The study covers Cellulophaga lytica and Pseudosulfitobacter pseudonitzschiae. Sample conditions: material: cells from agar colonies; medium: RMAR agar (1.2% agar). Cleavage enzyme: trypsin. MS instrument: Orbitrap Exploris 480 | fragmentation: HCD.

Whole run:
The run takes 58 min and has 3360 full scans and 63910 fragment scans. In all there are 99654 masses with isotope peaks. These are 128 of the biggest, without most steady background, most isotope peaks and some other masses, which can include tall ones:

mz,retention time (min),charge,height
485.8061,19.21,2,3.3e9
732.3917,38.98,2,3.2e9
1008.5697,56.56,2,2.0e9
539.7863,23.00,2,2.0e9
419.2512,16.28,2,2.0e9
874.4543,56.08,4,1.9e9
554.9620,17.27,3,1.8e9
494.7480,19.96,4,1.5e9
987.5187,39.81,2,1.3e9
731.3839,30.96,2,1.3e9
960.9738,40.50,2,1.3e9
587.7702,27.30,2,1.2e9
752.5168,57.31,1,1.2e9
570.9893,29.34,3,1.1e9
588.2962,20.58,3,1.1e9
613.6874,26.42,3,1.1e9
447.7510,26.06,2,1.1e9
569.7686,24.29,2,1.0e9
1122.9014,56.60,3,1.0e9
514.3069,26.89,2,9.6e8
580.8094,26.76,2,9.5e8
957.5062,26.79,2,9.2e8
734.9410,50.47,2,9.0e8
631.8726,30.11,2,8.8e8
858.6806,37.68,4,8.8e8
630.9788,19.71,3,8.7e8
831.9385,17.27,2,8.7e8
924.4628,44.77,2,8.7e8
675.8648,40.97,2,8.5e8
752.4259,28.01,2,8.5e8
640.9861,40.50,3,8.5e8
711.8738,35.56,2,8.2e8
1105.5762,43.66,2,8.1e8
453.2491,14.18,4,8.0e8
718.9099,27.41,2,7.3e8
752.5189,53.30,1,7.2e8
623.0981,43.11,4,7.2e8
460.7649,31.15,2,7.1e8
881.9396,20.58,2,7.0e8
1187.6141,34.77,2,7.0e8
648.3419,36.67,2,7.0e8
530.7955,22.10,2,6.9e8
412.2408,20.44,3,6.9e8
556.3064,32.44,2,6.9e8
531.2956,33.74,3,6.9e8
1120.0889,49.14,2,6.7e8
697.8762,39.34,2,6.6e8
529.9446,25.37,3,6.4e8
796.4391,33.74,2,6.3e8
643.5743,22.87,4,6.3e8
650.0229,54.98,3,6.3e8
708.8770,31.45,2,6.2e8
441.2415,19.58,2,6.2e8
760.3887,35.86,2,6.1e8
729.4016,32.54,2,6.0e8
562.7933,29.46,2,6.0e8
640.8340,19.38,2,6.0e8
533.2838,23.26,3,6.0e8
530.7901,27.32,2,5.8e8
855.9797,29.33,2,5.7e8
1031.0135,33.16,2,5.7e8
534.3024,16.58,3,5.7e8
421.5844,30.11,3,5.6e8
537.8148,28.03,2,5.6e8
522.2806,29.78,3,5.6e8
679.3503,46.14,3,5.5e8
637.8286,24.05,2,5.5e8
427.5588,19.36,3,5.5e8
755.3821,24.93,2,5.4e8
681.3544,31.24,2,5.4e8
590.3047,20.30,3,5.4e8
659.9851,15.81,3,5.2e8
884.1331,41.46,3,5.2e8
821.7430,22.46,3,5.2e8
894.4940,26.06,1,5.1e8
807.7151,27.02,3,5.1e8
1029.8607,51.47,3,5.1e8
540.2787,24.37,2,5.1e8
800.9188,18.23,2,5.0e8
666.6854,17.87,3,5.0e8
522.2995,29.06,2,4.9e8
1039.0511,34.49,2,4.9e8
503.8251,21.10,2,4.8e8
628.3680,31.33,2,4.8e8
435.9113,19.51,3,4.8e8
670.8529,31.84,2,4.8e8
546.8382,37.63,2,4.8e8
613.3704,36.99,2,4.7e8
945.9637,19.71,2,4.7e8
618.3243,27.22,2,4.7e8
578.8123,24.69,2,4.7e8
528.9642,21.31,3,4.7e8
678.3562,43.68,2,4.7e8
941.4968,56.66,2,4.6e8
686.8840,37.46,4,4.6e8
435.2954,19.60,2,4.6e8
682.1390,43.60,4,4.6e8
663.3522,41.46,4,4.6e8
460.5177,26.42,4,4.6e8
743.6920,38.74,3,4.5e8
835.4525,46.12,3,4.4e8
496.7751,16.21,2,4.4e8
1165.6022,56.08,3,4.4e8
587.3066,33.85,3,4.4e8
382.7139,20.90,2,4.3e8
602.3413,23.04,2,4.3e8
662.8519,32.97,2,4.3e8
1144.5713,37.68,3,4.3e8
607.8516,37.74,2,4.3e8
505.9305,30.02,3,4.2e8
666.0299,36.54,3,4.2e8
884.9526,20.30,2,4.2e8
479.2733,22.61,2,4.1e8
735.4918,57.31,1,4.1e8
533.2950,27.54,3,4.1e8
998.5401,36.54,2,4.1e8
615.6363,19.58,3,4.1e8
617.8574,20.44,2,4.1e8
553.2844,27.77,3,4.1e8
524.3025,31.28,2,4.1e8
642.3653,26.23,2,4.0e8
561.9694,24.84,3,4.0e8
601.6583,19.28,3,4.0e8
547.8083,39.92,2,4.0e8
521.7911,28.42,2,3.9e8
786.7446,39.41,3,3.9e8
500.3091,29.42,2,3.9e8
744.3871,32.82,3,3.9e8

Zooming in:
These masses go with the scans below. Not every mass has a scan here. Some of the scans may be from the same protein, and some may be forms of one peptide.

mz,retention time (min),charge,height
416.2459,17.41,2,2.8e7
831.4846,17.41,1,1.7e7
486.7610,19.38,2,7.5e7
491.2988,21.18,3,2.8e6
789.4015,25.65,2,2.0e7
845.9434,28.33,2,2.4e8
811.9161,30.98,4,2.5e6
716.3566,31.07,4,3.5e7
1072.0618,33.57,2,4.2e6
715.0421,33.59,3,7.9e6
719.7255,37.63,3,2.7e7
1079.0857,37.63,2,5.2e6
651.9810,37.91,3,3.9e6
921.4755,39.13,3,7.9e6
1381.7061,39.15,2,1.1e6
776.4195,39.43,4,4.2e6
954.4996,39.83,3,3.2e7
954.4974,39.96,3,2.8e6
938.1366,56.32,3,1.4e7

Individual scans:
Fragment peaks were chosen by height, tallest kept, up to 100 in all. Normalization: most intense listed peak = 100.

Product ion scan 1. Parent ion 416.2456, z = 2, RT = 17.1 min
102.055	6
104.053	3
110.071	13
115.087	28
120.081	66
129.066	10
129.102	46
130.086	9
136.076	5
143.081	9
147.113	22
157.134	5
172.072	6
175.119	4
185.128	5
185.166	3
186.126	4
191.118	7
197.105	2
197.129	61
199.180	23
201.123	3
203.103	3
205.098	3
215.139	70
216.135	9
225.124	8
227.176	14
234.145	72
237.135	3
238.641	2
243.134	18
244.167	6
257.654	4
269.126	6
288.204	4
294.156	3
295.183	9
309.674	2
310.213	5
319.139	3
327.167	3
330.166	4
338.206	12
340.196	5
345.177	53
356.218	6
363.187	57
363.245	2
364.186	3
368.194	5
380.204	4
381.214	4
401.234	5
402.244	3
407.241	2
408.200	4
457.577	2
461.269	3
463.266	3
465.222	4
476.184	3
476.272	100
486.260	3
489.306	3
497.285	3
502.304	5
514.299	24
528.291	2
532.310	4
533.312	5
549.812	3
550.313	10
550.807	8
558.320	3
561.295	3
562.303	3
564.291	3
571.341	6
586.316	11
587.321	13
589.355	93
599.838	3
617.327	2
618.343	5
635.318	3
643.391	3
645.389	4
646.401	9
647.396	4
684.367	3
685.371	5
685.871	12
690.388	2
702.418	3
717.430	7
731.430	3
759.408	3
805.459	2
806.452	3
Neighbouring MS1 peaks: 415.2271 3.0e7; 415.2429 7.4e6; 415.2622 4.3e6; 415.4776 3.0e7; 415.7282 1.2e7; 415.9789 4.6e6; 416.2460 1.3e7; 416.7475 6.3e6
Peptide call: EIIIESK (fair, 70%); anything else (speculative, 30%)
Protein: DNA-directed RNA polymerase subunit beta' (rpoC, F0RA29), if the peptide is right
Ion assignments: 476.27 y4 | 589.36 y5 | 234.15 y2 | 215.14 a2 | 363.19 y3 | 345.18 y3-18 | 129.10 y1-18 | 199.18 int. II-28 | 147.11 y1 | 243.13 b2 | 227.18 int. II | 338.21 b3-18 | 216.14 y2-18 | 130.09 y1-17 | 295.18 y5^2 | 225.12 b2-18 | 571.34 y5-18 | 102.06 a1 | 356.22 b3 | 685.37 b6 | 330.17 int. IES | 407.24 parent-18^2 | 238.64 y4^2

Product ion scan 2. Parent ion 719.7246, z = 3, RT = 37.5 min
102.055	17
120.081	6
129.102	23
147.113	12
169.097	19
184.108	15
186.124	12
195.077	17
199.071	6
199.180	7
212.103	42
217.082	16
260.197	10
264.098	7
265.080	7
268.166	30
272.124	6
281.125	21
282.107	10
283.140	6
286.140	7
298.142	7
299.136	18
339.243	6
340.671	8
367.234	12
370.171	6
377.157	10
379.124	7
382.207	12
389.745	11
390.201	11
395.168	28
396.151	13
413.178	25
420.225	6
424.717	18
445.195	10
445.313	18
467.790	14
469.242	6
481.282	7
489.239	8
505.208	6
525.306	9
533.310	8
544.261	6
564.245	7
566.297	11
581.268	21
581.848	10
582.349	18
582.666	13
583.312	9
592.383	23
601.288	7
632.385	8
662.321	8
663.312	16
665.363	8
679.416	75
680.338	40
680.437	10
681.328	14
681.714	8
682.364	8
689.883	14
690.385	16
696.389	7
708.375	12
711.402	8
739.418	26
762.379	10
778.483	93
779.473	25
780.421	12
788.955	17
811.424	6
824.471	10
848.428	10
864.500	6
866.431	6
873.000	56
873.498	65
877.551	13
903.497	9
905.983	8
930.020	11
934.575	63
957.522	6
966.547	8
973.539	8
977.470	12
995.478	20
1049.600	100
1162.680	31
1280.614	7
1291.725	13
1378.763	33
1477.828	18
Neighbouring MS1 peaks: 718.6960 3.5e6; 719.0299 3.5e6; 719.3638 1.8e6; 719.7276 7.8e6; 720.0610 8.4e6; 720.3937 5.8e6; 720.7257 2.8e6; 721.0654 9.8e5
Peptide call: NPSNPAVVSEIDGVVSFGKIK (good, 90%); PNSNPAVVSEIDGVVSFGKIK (speculative, 10%)
The peaks leave doubt about the order of one residue pair.
Protein: DNA-directed RNA polymerase subunit beta' (rpoC, F0RA29)
Ion assignments (first sequence): 1049.60 y10 | 778.48 y7 | 679.42 y6 | 873.50 y17^2 isotope | 934.58 y9 | 873.00 y17^2 | 212.10 b2 | 680.34 b7 | 1378.76 y13 | 1162.68 y11 | 268.17 int. PAV | 395.17 b4-18 | 739.42 y14^2 | 413.18 b4 | 592.38 y5 | 129.10 y1-18 | 581.27 b6 | 281.13 b3-18 | 995.48 b10 | 169.10 int. PA | 1477.83 y14 | 299.14 b3 | 445.31 y4 | 788.96 y15^2 | 195.08 b2-17 | 102.06 imm. E | 663.31 b7-17 | 217.08 int. SE | 690.39 y13^2 isotope | 184.11 a2 | 689.88 y13^2 | 467.79 y9^2 | 1291.73 y12 | 877.55 y8 | 396.15 b4-17 | 977.47 b10-18 | 367.23 int. PAVV | 147.11 y1 | 382.21 int. NPAV | 186.12 int. GK | 930.02 y18^2 | 389.75 y7^2 | 566.30 int. PSNPAV | 848.43 b9-18 | 762.38 b8-17 | 824.47 y16^2 | 282.11 b3-17 | 581.85 y11^2 | 445.20 int. SEID | 260.20 y2 | 525.31 y10^2 | 583.31 int. PAVVSE | 681.71 y20^3 | 662.32 b7-18 | 973.54 y19^2 | 1280.61 b13 | 564.25 b6-17 | 286.14 int. IDG | 283.14 int. NPA | 120.08 imm. F | 420.23 int. SFGK | 866.43 b9 | 370.17 int. SNPA | 199.07 int. SE-18 | 272.12 int. DGV

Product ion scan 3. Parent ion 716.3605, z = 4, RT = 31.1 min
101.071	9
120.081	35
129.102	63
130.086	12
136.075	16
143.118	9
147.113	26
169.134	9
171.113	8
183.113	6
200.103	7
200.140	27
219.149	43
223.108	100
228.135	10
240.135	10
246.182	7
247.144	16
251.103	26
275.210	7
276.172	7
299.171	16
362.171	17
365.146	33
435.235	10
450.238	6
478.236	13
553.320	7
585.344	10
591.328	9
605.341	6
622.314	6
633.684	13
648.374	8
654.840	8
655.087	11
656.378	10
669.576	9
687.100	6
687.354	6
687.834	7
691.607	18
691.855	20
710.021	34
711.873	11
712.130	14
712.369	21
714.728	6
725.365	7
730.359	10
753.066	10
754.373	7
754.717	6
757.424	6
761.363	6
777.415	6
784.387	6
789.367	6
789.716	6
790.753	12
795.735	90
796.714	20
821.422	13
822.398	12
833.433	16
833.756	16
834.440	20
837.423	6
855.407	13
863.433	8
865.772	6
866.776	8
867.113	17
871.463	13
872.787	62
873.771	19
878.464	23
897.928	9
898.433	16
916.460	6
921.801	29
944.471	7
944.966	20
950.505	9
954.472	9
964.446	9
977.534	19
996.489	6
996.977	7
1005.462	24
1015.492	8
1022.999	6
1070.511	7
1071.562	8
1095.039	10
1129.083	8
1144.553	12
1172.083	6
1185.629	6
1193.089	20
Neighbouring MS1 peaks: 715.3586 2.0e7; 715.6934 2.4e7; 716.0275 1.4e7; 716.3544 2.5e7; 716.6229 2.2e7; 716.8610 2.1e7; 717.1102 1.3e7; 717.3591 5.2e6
Peptide call: SYNLPVGSHIMVDDNDKVTEGMTLVK (firm, 99%)
Protein: DNA-directed RNA polymerase subunit beta' (rpoC, F0RA29)
Ion assignments: 223.11 a2 | 795.74 y22^3 | 129.10 y1-18 | 365.15 b3 | 251.10 b2 | 147.11 y1 | 878.46 y8 | 1193.09 y22^2 | 977.53 y9 | 898.43 y16^2 isotope | 136.08 imm. Y | 833.43 y23^3 | 478.24 b4 | 1144.55 y21^2 | 130.09 y1-17 | 1095.04 y20^2 | 730.36 y20^3 | 954.47 y17^2 | 897.93 y16^2 | 591.33 int. PVGSHI | 648.37 y6 | 725.37 y13^2 | 246.18 y2 | 553.32 y10^2 | 450.24 a4 | 1023.00 y18^2 | 777.42 y7
Further peaks fit a co-eluting peptide: VAQVVNNKPDFEFMVEGHTDAVPYR, 4+, precursor 716.35. Ions: 171.11 b2 | 299.17 b3 | 435.24 y3 | 605.34 y5 | 1015.49 y9

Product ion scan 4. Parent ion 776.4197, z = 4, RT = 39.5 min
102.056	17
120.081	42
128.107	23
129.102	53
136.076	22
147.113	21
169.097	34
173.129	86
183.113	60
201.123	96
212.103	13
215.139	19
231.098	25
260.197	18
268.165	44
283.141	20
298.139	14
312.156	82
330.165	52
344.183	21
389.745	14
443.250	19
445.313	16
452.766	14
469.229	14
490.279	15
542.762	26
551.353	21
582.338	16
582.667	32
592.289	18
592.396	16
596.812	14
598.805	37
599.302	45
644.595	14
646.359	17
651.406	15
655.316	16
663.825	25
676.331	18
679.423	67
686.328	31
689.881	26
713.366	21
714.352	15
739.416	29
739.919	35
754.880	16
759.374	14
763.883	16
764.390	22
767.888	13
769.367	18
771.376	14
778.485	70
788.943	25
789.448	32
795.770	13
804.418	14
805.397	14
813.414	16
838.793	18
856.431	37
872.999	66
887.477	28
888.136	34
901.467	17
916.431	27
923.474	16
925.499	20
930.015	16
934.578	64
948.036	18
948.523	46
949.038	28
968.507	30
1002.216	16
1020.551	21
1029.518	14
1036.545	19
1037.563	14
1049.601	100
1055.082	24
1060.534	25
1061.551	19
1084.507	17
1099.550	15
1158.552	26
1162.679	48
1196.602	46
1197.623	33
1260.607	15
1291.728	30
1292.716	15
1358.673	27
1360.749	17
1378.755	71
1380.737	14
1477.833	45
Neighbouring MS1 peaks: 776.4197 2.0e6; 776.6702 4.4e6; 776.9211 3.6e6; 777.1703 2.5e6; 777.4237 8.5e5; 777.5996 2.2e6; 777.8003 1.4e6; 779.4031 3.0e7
Relative to scan 2, the neutral mass is about 945.50 Da heavier. Shared peaks include scan 2's y12, y13, y13^2, y14, y14^2, y15^2, y17^2 and y18^2. Moved by the same mass: that scan's b4 to 1358.67 (b12 here).
Peptide call: VTELFEARNPSNPAVVSEIDGVVSFGKIK (firm, 99%)
Protein: DNA-directed RNA polymerase subunit beta' (rpoC, F0RA29)
Ion assignments: 1049.60 y10 | 201.12 b2 | 173.13 a2 | 312.16 b3-18 | 1378.76 y13 | 778.49 y7 | 679.42 y6 | 873.00 y17^2 | 934.58 y9 | 183.11 b2-18 | 129.10 y1-18 | 330.17 b3 | 1162.68 y11 | 1477.83 y14 | 268.17 int. PAV | 120.08 imm. F | 739.92 y14^2 isotope | 169.10 int. PA | 582.67 y17^3 isotope | 789.45 y15^2 isotope | 1291.73 y12 | 739.42 y14^2 | 887.48 y25^3 | 1358.67 b12 | 689.88 y13^2 | 1060.53 b9 | 788.94 y15^2 | 231.10 int. TE | 764.39 b14^2 isotope | 147.11 y1 | 344.18 int. TEL | 283.14 int. NPA | 443.25 b4 | 260.20 y2 | 646.36 y12^2 | 1360.75 y13-18 | 102.06 imm. E | 763.88 b14^2 | 445.31 y4 | 754.88 b14-18^2 | 813.41 b15^2 | 930.02 y18^2 | 582.34 y17^3 | 804.42 b15-18^2 | 389.75 y7^2 | 212.10 int. NP

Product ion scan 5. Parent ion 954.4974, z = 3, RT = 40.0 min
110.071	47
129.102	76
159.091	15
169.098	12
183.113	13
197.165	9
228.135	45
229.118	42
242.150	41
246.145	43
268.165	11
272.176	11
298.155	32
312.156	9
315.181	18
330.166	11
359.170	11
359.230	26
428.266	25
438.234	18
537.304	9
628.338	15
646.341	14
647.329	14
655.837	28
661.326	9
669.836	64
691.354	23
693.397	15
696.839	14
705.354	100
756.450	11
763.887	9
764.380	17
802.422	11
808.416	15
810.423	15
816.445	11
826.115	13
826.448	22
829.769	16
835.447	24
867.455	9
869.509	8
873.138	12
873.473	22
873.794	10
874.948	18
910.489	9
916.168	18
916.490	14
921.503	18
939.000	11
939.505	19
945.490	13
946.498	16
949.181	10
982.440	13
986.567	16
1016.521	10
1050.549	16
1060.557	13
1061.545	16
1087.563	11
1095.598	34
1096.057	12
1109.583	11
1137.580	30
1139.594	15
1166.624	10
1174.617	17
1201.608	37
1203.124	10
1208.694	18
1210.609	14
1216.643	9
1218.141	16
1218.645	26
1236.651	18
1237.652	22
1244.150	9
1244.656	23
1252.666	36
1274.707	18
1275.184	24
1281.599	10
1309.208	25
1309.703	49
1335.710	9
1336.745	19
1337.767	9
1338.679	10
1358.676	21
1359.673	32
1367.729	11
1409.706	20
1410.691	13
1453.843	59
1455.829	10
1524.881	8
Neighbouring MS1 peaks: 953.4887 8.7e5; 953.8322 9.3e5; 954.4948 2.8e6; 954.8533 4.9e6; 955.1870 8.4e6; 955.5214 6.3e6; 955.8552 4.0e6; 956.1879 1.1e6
Relative to scan 4, the neutral mass is about 241.18 Da lighter. The peaks in common include scan 4's b3, b9, b12 and b14^2. Shifted by that mass: scan 4's y6 to 438.23 (y4 here), y7 to 537.30 (y5 here), y9 to 693.40 (y7 here), y10 to 808.42 (y8 here), y11 to 921.50 (y9 here).
Peptide call: VTELFEARNPSNPAVVSEIDGVVSFGK (firm, 99%)
Protein: DNA-directed RNA polymerase subunit beta' (rpoC, F0RA29)
Ion assignments: 129.10 y1-18 | 1201.61 y23-17^2 | 1359.67 b12 isotope | 1137.58 y11 | 1218.65 y12-18 | 1237.65 y12 isotope | 1358.68 b12 | 438.23 y4 | 1236.65 y12 | 921.50 y9 | 946.50 b8 | 1050.55 y10 | 1139.59 b10-18 | 808.42 y8 | 693.40 y7 | 1060.56 b9 | 183.11 b2-18 | 330.17 b3 | 537.30 y5 | 1335.71 y13 | 312.16 b3-18 | 763.89 b14^2

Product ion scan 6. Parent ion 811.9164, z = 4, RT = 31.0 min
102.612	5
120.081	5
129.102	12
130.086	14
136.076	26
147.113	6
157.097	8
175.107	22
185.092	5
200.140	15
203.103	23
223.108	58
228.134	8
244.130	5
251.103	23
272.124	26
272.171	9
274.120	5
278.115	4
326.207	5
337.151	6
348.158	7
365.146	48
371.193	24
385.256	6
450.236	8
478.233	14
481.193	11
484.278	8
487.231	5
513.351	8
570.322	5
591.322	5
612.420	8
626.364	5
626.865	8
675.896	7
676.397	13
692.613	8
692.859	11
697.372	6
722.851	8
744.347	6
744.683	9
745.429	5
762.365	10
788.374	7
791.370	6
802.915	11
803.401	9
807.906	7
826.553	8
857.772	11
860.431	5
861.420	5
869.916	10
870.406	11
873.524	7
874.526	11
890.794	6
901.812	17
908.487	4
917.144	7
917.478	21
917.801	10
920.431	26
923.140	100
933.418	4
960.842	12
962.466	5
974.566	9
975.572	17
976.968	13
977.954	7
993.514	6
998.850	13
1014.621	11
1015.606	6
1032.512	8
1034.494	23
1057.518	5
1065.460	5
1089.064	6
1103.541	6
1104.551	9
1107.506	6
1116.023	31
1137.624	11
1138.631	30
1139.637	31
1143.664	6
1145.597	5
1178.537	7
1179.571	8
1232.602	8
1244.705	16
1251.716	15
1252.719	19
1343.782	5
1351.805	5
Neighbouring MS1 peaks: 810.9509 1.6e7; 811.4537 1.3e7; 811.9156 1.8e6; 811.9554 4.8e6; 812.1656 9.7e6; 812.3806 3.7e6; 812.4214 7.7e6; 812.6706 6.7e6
Relative to scan 3, the neutral mass is about 382.22 Da heavier. The peaks in common include that scan's b2, b3 and b4. Moved by the same mass, divided by the ion's charge: that scan's y16^2 to 1089.06 (y19^2 here), y17^2 to 1145.60 (y20^2 here), y20^3 to 857.77 (y23^3 here), y22^3 to 923.14 (y25^3 here), y23^3 to 960.84 (y26^3 here).
Peptide call: SYNLPVGSHIM(+15.99)VDDNDKVTEGMTLVKIPR (firm, 99%)
Protein: DNA-directed RNA polymerase subunit beta' (rpoC, F0RA29)
Ion assignments: 923.14 y25^3 | 223.11 a2 | 365.15 b3 | 1116.02 b20^2 | 136.08 imm. Y | 251.10 b2 | 1244.71 y11 | 478.23 b4 | 998.85 y27^3 | 960.84 y26^3 | 857.77 y23^3 | 1014.62 y9 | 744.68 b20^3 isotope | 272.17 y2 | 826.55 y7 | 450.24 a4 | 612.42 y5 | 513.35 y4 | 1143.66 y10 | 1107.51 b20-17^2 | 890.79 y24^3 | 337.15 a3 | 744.35 b20^3 | 1089.06 y19^2 | 385.26 y3 | 1145.60 y20^2 | 1343.78 y12 | 244.13 int. VGS | 591.32 int. PVGSHI | 908.49 y16^2
Further peaks fit a co-eluting peptide: DGVVIYTGELASLKR, 2+, precursor 810.95. Ions: 272.12 b3 | 371.19 b4 | 484.28 b5 | 974.57 y9 | 1137.62 y10

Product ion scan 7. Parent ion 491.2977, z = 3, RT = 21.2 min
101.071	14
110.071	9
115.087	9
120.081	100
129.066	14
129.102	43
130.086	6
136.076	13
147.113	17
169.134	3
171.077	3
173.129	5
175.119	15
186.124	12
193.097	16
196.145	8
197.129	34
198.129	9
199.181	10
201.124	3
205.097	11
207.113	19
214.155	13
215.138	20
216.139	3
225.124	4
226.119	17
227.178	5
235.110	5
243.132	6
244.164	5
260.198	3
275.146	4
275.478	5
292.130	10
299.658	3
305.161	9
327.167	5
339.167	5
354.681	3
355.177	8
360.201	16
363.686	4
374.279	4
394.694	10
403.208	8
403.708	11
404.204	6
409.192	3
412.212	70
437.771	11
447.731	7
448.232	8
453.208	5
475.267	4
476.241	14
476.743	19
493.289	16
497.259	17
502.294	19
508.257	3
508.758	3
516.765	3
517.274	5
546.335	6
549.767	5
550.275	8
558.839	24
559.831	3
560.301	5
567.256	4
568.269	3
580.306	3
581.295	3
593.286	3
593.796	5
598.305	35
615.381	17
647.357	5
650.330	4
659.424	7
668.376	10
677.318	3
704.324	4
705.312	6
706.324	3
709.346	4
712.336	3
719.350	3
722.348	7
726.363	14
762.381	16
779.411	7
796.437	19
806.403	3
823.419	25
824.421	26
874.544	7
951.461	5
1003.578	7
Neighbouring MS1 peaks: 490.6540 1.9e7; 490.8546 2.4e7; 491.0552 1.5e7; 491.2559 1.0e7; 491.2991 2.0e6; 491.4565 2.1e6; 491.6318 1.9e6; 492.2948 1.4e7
Peptide call: EIIIESKLGDVKK (firm, 99%)
Protein: DNA-directed RNA polymerase subunit beta' (rpoC, F0RA29)
Ion assignments: 129.10 y1-18 | 558.84 y10^2 | 215.14 a2 | 796.44 b7-17 | 502.29 y9^2 | 615.38 y11^2 | 147.11 y1 | 493.29 y9-18^2 | 437.77 y8^2 | 874.54 y8 | 1003.58 y9 | 659.42 y6 | 243.13 b2 | 130.09 y1-17 | 546.34 y5 | 374.28 y3 | 225.12 b2-18
Further peaks fit a co-eluting peptide: QINDNHKLSLTSFGAPQTHGQR, 5+, precursor 490.65. Ions: 175.12 y1 | 360.20 y3 | 497.26 y4 | 598.31 y5 | 726.36 y6 | 823.42 y7

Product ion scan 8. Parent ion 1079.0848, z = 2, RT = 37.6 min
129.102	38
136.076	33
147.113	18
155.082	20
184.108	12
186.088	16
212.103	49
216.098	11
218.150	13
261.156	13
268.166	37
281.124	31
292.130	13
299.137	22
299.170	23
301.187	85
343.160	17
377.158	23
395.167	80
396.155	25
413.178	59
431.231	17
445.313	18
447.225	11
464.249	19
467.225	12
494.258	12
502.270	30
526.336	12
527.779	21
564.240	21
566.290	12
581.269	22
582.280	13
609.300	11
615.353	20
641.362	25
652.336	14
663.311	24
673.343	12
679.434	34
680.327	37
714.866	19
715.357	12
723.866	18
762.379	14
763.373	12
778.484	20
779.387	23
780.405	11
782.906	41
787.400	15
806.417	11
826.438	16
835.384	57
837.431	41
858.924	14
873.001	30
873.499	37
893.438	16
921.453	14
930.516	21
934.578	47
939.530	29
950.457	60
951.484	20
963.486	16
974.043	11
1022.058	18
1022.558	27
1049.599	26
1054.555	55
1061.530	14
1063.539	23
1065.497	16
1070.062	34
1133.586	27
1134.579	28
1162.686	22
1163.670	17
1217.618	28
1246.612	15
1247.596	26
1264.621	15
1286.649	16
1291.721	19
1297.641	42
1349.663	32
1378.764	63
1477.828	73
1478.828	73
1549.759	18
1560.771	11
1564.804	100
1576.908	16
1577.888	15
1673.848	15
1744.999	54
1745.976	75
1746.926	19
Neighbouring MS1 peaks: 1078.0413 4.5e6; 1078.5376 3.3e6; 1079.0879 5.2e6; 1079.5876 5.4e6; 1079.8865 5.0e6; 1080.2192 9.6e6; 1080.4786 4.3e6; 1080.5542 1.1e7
Same neutral mass as scan 2, at another charge and at about the same time. Shared peaks include that scan's y7, y9, y10, y11, y12, y13, y14 and y17^2.
Peptide call: NPSNPAVVSEIDGVVSFGKIK (firm, 99%)
Protein: DNA-directed RNA polymerase subunit beta' (rpoC, F0RA29)
Ion assignments: 395.17 b4-18 | 1478.83 y14 isotope | 1477.83 y14 | 1378.76 y13 | 413.18 b4 | 1745.00 y17 | 212.10 b2 | 934.58 y9 | 129.10 y1-18 | 873.50 y17^2 isotope | 268.17 int. PAV | 680.33 b7 | 1070.06 parent-18^2 | 281.12 b3-18 | 873.00 y17^2 | 1022.56 y20^2 isotope | 1049.60 y10 | 396.16 b4-17 | 663.31 b7-17 | 1162.69 y11 | 299.14 b3 | 581.27 b6 | 564.24 b6-17 | 778.48 y7 | 1291.72 y12 | 445.31 y4 | 147.11 y1 | 1022.06 y20^2 | 1576.91 y15 | 762.38 b8-17 | 292.13 int. SFG | 566.29 int. PSNPAV | 467.23 int. PSNPA | 184.11 a2
Further peaks fit a co-eluting peptide: NAIKVDNALDYQTNIPGIYAIGDVNTYPGK, 3+, precursor 1079.89. Ions: 186.09 b2 | 299.17 b3 | 301.19 y3 | 464.25 y4 | 526.34 b5 | 641.36 b6 | 826.44 b8 | 893.44 y8 | 939.53 b9 | 950.46 y9 | 1054.56 b10 | 1063.54 y10 | 1134.58 y11 | 1217.62 b11 | 1297.64 y12 | 1560.77 b14 | 1564.80 y15 | 1673.85 b15

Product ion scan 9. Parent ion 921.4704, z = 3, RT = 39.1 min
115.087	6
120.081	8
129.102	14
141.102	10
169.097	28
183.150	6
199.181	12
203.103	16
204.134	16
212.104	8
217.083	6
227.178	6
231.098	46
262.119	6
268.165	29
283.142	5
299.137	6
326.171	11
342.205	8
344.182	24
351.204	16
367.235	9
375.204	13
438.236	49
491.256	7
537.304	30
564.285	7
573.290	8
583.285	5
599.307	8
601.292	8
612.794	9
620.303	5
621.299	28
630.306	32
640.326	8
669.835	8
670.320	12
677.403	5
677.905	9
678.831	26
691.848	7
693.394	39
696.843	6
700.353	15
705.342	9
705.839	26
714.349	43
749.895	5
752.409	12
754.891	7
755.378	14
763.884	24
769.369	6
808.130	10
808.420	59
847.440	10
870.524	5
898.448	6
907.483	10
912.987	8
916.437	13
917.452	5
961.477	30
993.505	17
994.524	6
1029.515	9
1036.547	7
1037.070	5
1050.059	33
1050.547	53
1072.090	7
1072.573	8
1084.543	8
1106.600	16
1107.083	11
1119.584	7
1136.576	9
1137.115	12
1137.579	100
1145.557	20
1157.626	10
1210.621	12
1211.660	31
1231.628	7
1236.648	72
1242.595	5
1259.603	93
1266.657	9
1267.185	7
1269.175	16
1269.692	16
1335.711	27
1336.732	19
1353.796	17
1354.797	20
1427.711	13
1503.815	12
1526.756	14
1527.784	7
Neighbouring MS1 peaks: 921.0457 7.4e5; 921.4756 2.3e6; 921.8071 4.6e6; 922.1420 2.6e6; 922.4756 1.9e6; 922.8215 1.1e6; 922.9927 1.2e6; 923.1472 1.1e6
Against scan 5, this peptide measures about 99.08 Da lighter. Shared peaks include that scan's y4, y5, y7, y8, y10, y11, y12 and y13. Moved by the same mass, divided by the ion's charge: that scan's b9 to 961.48 (b8 here), b12 to 1259.60 (b11 here), b14^2 to 714.35 (b13^2 here).
Peptide call: TELFEARNPSNPAVVSEIDGVVSFGK (firm, 99%)
Protein: DNA-directed RNA polymerase subunit beta' (rpoC, F0RA29)
Ion assignments: 1137.58 y11 | 1259.60 b11 | 1236.65 y12 | 808.42 y8 | 1050.55 y10 | 438.24 y4 | 231.10 b2 | 714.35 b13^2 | 693.39 y7 | 630.31 b11^2 | 537.30 y5 | 961.48 b8 | 268.17 int. PAV | 621.30 b11-18^2 | 169.10 int. PA | 1335.71 y13 | 678.83 b12^2 | 705.84 b13-17^2 | 763.88 b14^2 | 344.18 b3 | 1145.56 b10 | 351.20 y3 | 204.13 y2 | 203.10 a2 | 755.38 b14-17^2 | 129.10 y1-18 | 1526.76 b14 | 1503.82 y15 | 670.32 b12-17^2 | 752.41 y15^2 | 326.17 b3-18 | 847.44 b7 | 141.10 int. PA-28 | 367.24 int. PAVV | 1266.66 y24^2 | 1136.58 y22^2 | 705.34 b13-18^2 | 212.10 int. NP | 573.29 b10^2 | 669.84 b12-18^2 | 120.08 imm. F | 1036.55 y20^2 | 491.26 b4 | 564.29 b10-18^2 | 217.08 int. SE | 299.14 int. NPS | 283.14 int. NPA

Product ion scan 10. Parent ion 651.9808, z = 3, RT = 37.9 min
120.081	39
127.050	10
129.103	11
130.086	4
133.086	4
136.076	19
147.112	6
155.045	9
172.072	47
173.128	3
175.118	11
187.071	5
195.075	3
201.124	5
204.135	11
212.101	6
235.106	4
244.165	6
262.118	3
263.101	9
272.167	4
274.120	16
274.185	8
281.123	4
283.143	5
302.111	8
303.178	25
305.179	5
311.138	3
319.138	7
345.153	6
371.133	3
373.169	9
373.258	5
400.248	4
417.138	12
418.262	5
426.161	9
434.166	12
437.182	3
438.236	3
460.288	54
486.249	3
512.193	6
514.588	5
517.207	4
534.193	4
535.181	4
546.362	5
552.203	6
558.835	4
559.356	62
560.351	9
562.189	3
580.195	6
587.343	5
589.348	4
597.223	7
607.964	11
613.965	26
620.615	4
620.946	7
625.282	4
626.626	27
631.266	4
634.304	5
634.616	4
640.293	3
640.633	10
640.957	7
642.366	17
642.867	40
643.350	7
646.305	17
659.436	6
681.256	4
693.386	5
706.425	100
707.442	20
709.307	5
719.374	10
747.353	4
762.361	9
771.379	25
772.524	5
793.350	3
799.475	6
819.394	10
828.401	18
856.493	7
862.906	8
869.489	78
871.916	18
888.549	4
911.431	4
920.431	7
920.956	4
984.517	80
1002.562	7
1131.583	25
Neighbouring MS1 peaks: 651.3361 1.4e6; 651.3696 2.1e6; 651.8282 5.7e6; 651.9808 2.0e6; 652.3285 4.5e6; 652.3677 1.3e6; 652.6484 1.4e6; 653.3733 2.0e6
Peptide call: NPSNPAVVSEIDGVVSFGK with a calcium ion in place of two protons (+37.947 Da) (unlocalised) (tentative, 40%); anything else (tentative, 60%)
Protein: DNA-directed RNA polymerase subunit beta' (rpoC, F0RA29), if the peptide is right
Ion assignments: 120.08 imm. F | 613.97 y18^3 | 771.38 y15^2 | 871.92 y17^2 | 828.40 y16^2 | 646.31 parent-17^3 | 204.14 y2 | 129.10 y1-18 | 819.39 y16-18^2 | 762.36 y15-18^2 | 862.91 y17-18^2 | 920.43 y18^2 | 212.10 b2 | 147.11 y1 | 693.39 y7 | 130.09 y1-17 | 911.43 y18-18^2 | 281.12 b3-18 | 195.08 b2-17 | 438.24 y4

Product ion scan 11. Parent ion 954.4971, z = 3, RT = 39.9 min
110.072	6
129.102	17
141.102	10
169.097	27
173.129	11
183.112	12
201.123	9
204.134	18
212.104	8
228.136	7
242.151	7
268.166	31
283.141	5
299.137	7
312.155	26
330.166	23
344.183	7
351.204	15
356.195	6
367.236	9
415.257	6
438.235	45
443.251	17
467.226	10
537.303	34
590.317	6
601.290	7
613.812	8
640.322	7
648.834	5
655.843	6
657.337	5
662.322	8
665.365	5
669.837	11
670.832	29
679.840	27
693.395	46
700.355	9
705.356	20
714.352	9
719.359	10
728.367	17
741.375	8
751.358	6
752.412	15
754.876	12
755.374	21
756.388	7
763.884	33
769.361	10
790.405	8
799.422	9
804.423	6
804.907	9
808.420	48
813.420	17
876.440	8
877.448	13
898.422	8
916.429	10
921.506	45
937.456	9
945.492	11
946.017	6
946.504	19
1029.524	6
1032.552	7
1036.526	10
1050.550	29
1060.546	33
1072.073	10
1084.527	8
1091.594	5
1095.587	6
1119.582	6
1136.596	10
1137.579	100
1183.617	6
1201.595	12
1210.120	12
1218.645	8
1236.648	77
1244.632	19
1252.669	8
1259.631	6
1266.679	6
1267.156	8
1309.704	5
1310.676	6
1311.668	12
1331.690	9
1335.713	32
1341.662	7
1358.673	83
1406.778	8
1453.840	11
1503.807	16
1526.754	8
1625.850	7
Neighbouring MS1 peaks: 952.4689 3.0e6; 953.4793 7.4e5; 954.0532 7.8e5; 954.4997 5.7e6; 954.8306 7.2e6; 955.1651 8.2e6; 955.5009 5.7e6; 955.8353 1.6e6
Same precursor as scan 5 and at about the same time. Recurring here: that scan's y5, y7, y8, y9, y10, y11, y12 and y13.
Peptide call: VTELFEARNPSNPAVVSEIDGVVSFGK (firm, 99%)
Protein: DNA-directed RNA polymerase subunit beta' (rpoC, F0RA29)
Ion assignments: 1137.58 y11 | 1358.67 b12 | 1236.65 y12 | 808.42 y8 | 693.40 y7 | 438.24 y4 | 921.51 y9 | 537.30 y5 | 1060.55 b9 | 763.88 b14^2 | 1335.71 y13 | 268.17 int. PAV | 1050.55 y10 | 670.83 b12-18^2 | 169.10 int. PA | 679.84 b12^2 | 312.16 b3-18 | 330.17 b3 | 755.37 b14-17^2 | 1244.63 b11 | 946.50 b8 | 204.13 y2 | 728.37 b13^2 | 443.25 b4 | 813.42 b15^2 | 129.10 y1-18 | 1503.81 y15 | 351.20 y3 | 752.41 y15^2 | 183.11 b2-18 | 1210.12 y23^2 | 1201.60 y23-17^2 | 754.88 b14-18^2 | 173.13 a2 | 1136.60 y22^2 | 719.36 b6 | 1072.07 y21^2 | 141.10 int. PA-28 | 467.23 int. PSNPA | 804.91 b15-17^2 | 201.12 b2 | 367.24 int. PAVV | 1218.65 y12-18 | 1526.75 b14 | 212.10 int. NP | 790.41 b7 | 613.81 b11-18^2 | 1625.85 b15 | 299.14 int. NPS | 1032.55 y10-18 | 1341.66 b12-17 | 344.18 int. TEL | 415.26 a4 | 804.42 b15-18^2 | 590.32 b5 | 1119.58 y11-18 | 283.14 int. NPA

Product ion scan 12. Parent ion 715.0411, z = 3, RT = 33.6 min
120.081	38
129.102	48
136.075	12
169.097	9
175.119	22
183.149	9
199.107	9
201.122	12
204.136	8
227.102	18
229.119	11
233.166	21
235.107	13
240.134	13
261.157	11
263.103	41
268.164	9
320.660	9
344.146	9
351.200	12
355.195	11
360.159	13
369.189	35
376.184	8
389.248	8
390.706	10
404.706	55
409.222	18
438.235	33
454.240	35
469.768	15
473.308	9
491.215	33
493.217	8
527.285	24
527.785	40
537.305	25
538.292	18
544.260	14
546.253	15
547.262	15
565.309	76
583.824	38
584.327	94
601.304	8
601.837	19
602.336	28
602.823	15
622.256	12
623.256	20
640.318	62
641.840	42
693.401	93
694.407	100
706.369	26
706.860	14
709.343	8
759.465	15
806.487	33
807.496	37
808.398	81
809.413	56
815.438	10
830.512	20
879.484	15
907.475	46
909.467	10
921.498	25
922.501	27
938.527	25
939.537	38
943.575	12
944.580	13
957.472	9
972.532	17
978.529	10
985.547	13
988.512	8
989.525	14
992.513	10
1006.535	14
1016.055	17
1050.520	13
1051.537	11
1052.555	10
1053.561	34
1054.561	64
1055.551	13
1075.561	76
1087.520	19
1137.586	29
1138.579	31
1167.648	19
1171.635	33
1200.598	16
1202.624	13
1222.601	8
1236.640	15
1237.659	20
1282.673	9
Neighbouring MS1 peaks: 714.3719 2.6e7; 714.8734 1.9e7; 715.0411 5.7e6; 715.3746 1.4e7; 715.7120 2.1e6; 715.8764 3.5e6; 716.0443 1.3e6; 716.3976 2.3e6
Compared with scan 9, this peptide measures about 619.29 Da lighter. Shared peaks include that scan's y2, y3, y4, y5, y7, y11 and y12. Shifted by that mass, divided by the ion's charge: that scan's b11 to 640.32 (b6 here), b11^2 to 320.66 (b6^2 here), b12^2 to 369.19 (b7^2 here), b13^2 to 404.71 (b8^2 here), b14 to 907.48 (b9 here).
Peptide call: ARNPSNPAVVSEIDGVVSFGK (good, 90%)
Protein: DNA-directed RNA polymerase subunit beta' (rpoC, F0RA29)
Ion assignments: 693.40 y7 | 808.40 b8 | 1075.56 b11-18 | 640.32 b6 | 809.41 y16^2 | 404.71 b8^2 | 129.10 y1-18 | 907.48 b9 | 120.08 imm. F | 454.24 b9^2 | 369.19 b7^2 | 438.24 y4 | 1138.58 y11 isotope | 1137.59 y11 | 922.50 y9 isotope | 537.31 y5 | 921.50 y9 | 538.29 b11-18^2 | 1236.64 y12 | 879.48 a9 | 1006.54 b10 | 989.53 b10-17 | 351.20 y3 | 268.16 int. PAV | 320.66 b6^2 | 204.14 y2 | 1222.60 b12

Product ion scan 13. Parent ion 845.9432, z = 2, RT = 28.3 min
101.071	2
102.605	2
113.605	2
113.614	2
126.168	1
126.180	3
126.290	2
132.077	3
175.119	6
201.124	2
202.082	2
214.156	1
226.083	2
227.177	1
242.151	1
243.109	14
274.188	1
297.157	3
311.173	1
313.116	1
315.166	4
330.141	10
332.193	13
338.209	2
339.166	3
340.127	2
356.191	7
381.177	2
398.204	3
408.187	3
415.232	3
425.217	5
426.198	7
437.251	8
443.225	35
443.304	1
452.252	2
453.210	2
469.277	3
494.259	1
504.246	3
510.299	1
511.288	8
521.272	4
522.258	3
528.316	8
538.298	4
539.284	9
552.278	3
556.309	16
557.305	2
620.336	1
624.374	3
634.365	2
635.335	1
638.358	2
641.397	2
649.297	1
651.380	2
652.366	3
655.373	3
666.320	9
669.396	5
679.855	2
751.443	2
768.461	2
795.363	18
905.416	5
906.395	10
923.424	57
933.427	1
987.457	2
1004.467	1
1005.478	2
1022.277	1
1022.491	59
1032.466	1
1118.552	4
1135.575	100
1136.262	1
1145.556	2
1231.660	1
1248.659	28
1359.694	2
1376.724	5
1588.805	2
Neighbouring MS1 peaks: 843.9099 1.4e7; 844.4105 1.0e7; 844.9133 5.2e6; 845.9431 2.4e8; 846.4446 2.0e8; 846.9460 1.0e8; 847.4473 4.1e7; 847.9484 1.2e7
Peptide call: LSNQILVQENDYVR (firm, 99%)
Protein: DNA-directed RNA polymerase subunit beta' (rpoC, F0RA29)
Ion assignments: 1135.58 y9 | 1022.49 y8 | 923.42 y7 | 443.23 b4 | 1248.66 y10 | 795.36 y6 | 556.31 b5 | 243.11 int. NQ | 330.14 int. SNQ | 906.40 y7-17 | 666.32 y5 | 539.28 b5-17 | 437.25 y3 | 528.32 a5 | 426.20 b4-17 | 356.19 int. NQI | 175.12 y1 | 669.40 b6 | 1376.72 y11 | 425.22 b4-18 | 905.42 y7-18 | 538.30 b5-18 | 1118.55 y9-17 | 315.17 b3 | 469.28 int. NQIL | 552.28 y4 | 297.16 b3-18 | 652.37 b6-17 | 415.23 a4 | 201.12 b2 | 768.46 b7 | 679.86 y11-18^2 | 1359.69 y11-17 | 101.07 imm. Q | 651.38 b6-18 | 641.40 a6 | 453.21 y7-18^2 | 202.08 int. SN | 751.44 b7-17 | 274.19 y2 | 214.16 int. QI-28 | 242.15 int. QI | 649.30 y5-17 | 227.18 int. IL

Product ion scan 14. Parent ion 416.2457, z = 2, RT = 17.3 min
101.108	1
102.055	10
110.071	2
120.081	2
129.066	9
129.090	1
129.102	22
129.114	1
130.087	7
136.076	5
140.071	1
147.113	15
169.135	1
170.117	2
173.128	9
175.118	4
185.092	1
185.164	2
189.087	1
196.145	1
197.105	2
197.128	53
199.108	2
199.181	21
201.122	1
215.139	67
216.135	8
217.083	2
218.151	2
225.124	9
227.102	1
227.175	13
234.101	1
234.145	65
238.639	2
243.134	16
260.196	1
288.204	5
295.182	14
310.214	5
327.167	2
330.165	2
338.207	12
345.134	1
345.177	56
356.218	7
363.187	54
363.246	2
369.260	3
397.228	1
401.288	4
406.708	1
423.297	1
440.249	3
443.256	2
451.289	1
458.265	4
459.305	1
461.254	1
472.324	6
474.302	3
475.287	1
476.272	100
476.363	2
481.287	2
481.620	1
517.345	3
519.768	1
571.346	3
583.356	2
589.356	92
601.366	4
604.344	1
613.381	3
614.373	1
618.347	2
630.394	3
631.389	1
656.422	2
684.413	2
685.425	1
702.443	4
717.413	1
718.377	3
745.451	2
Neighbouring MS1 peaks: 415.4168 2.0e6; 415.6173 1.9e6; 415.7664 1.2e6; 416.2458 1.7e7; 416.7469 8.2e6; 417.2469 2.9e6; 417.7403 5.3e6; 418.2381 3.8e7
Against scan 7, this peptide measures about 640.39 Da lighter. Shared peaks include scan 7's b2 and y1. Shifted by that mass, divided by the ion's charge: that scan's y8 to 234.15 (y2 here), y9 to 363.19 (y3 here), y10^2 to 238.64 (y4^2 here), y11^2 to 295.18 (y5^2 here).
Peptide call: EIIIESK (good, 90%)
Protein: DNA-directed RNA polymerase subunit beta' (rpoC, F0RA29)
Ion assignments: 476.27 y4 | 589.36 y5 | 215.14 a2 | 234.15 y2 | 345.18 y3-18 | 363.19 y3 | 129.10 y1-18 | 199.18 int. II-28 | 243.13 b2 | 147.11 y1 | 295.18 y5^2 | 227.18 int. II | 338.21 b3-18 | 102.06 a1 | 225.12 b2-18 | 216.14 y2-18 | 356.22 b3 | 130.09 y1-17 | 458.27 y4-18 | 702.44 y6 | 571.35 y5-18 | 330.17 int. IES | 217.08 int. ES | 238.64 y4^2 | 101.11 imm. K | 189.09 int. ES-28 | 451.29 b4-18

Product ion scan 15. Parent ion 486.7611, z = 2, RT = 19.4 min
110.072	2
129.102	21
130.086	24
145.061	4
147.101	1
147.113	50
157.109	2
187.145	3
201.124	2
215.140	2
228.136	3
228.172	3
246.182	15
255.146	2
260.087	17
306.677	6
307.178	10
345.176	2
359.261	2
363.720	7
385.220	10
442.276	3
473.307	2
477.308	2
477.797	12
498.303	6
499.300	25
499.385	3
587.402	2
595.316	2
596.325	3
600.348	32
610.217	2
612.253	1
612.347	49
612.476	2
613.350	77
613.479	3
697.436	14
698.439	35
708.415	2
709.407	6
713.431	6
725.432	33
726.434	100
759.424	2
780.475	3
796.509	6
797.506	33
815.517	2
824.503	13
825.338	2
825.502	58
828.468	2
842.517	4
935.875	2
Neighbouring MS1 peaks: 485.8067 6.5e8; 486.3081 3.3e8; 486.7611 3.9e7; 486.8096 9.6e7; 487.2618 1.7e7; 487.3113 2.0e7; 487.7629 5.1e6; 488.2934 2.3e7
Peptide call: SGDITGGLPR (good, 90%)
Protein: DNA-directed RNA polymerase subunit beta' (rpoC, F0RA29)
Ion assignments: 600.35 y6 | 499.30 y5 | 260.09 b3 | 713.43 y7 | 145.06 b2 | 442.28 y4 | 828.47 y8 | 255.15 y2-17 | 157.11 y1-18
Further peaks fit a co-eluting peptide: RVEINLVK, 2+, precursor 485.81. Ions: 147.11 y1 | 246.18 y2 | 385.22 b3 | 473.31 y4 | 498.30 b4 | 612.35 b5 | 725.43 b6 | 824.50 b7

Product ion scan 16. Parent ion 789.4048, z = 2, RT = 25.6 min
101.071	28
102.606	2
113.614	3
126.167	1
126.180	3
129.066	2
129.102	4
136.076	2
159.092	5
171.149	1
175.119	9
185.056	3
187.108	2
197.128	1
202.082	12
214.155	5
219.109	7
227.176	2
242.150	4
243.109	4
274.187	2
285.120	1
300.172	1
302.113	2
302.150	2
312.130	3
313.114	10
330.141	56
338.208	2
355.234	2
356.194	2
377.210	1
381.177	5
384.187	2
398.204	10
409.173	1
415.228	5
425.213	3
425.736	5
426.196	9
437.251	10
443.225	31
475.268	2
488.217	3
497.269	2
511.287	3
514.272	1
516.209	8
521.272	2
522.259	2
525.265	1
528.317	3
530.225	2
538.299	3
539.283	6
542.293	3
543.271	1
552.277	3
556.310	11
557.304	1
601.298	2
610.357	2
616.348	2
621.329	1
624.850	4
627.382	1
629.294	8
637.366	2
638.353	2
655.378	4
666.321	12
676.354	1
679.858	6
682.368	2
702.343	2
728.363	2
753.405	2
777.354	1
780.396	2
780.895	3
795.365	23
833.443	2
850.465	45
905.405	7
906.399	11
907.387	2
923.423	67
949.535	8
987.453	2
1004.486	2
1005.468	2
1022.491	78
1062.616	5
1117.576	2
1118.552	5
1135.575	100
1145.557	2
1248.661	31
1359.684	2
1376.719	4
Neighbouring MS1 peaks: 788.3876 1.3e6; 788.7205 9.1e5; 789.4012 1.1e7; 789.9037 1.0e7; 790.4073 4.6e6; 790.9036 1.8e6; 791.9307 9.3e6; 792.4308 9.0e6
Relative to scan 13, this peptide measures about 113.08 Da lighter. The peaks in common include that scan's y4, y5, y6, y7, y8, y9, y10 and y11. Moved by the same mass: that scan's b4 to 330.14 (b3 here), b5 to 443.23 (b4 here), b6 to 556.31 (b5 here), b7 to 655.38 (b6 here).
Peptide call: SNQILVQENDYVR (firm, 99%)
Protein: DNA-directed RNA polymerase subunit beta' (rpoC, F0RA29)
Ion assignments: 1135.58 y9 | 1022.49 y8 | 923.42 y7 | 330.14 b3 | 1248.66 y10 | 443.23 b4 | 101.07 imm. Q | 795.37 y6 | 666.32 y5 | 202.08 b2 | 556.31 b5 | 906.40 y7-17 | 313.11 b3-17 | 437.25 y3 | 426.20 b4-17 | 175.12 y1 | 905.41 y7-18 | 679.86 y11-18^2 | 539.28 b5-17 | 214.16 int. QI-28 | 1118.55 y9-17 | 415.23 a4 | 242.15 int. QI | 243.11 int. NQ | 655.38 b6 | 1376.72 y11 | 528.32 a5 | 312.13 b3-18 | 538.30 b5-18 | 552.28 y4 | 425.21 b4-18 | 780.90 parent-18^2 isotope | 185.06 b2-17 | 356.19 int. NQI | 136.08 imm. Y | 1005.47 y8-17 | 274.19 y2 | 355.23 int. QIL | 638.35 b6-17 | 780.40 parent-18^2 | 1359.68 y11-17 | 637.37 b6-18 | 1004.49 y8-18 | 227.18 int. IL | 777.35 y6-18 | 627.38 a6

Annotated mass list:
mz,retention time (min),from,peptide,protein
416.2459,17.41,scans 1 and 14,EIIIESK,rpoC
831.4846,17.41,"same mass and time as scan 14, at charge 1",EIIIESK,rpoC
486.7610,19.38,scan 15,SGDITGGLPR,rpoC
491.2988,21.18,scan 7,EIIIESKLGDVKK,rpoC
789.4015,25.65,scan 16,SNQILVQENDYVR,rpoC
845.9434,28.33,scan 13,LSNQILVQENDYVR,rpoC
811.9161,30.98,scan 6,SYNLPVGSHIM(+15.99)VDDNDKVTEGMTLVKIPR,rpoC
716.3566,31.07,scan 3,SYNLPVGSHIMVDDNDKVTEGMTLVK,rpoC
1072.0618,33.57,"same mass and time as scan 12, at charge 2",ARNPSNPAVVSEIDGVVSFGK,rpoC
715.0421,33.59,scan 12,ARNPSNPAVVSEIDGVVSFGK,rpoC
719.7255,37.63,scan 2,NPSNPAVVSEIDGVVSFGKIK,rpoC
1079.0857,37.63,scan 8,NPSNPAVVSEIDGVVSFGKIK,rpoC
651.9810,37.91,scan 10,NPSNPAVVSEIDGVVSFGK + a calcium ion in place of two protons (+37.947 Da) (site open) (only a guess),"rpoC, if the peptide is right"
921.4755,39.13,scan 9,TELFEARNPSNPAVVSEIDGVVSFGK,rpoC
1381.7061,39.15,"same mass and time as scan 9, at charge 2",TELFEARNPSNPAVVSEIDGVVSFGK,rpoC
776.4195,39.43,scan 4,VTELFEARNPSNPAVVSEIDGVVSFGKIK,rpoC
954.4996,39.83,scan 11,VTELFEARNPSNPAVVSEIDGVVSFGK,rpoC
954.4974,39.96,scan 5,VTELFEARNPSNPAVVSEIDGVVSFGK,rpoC
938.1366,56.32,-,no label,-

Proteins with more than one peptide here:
- Scans 2, 3, 4, 5, 6, 7, 8, 9, 11, 12, 13, 14, 15 and 16: 12 peptides of DNA-directed RNA polymerase subunit beta' (rpoC, F0RA29). These scans cover residues 1101-1129, 1134-1172, 1177-1189 and 1194-1207 of its 1432 residues. Scans 1 and 10 may belong here too.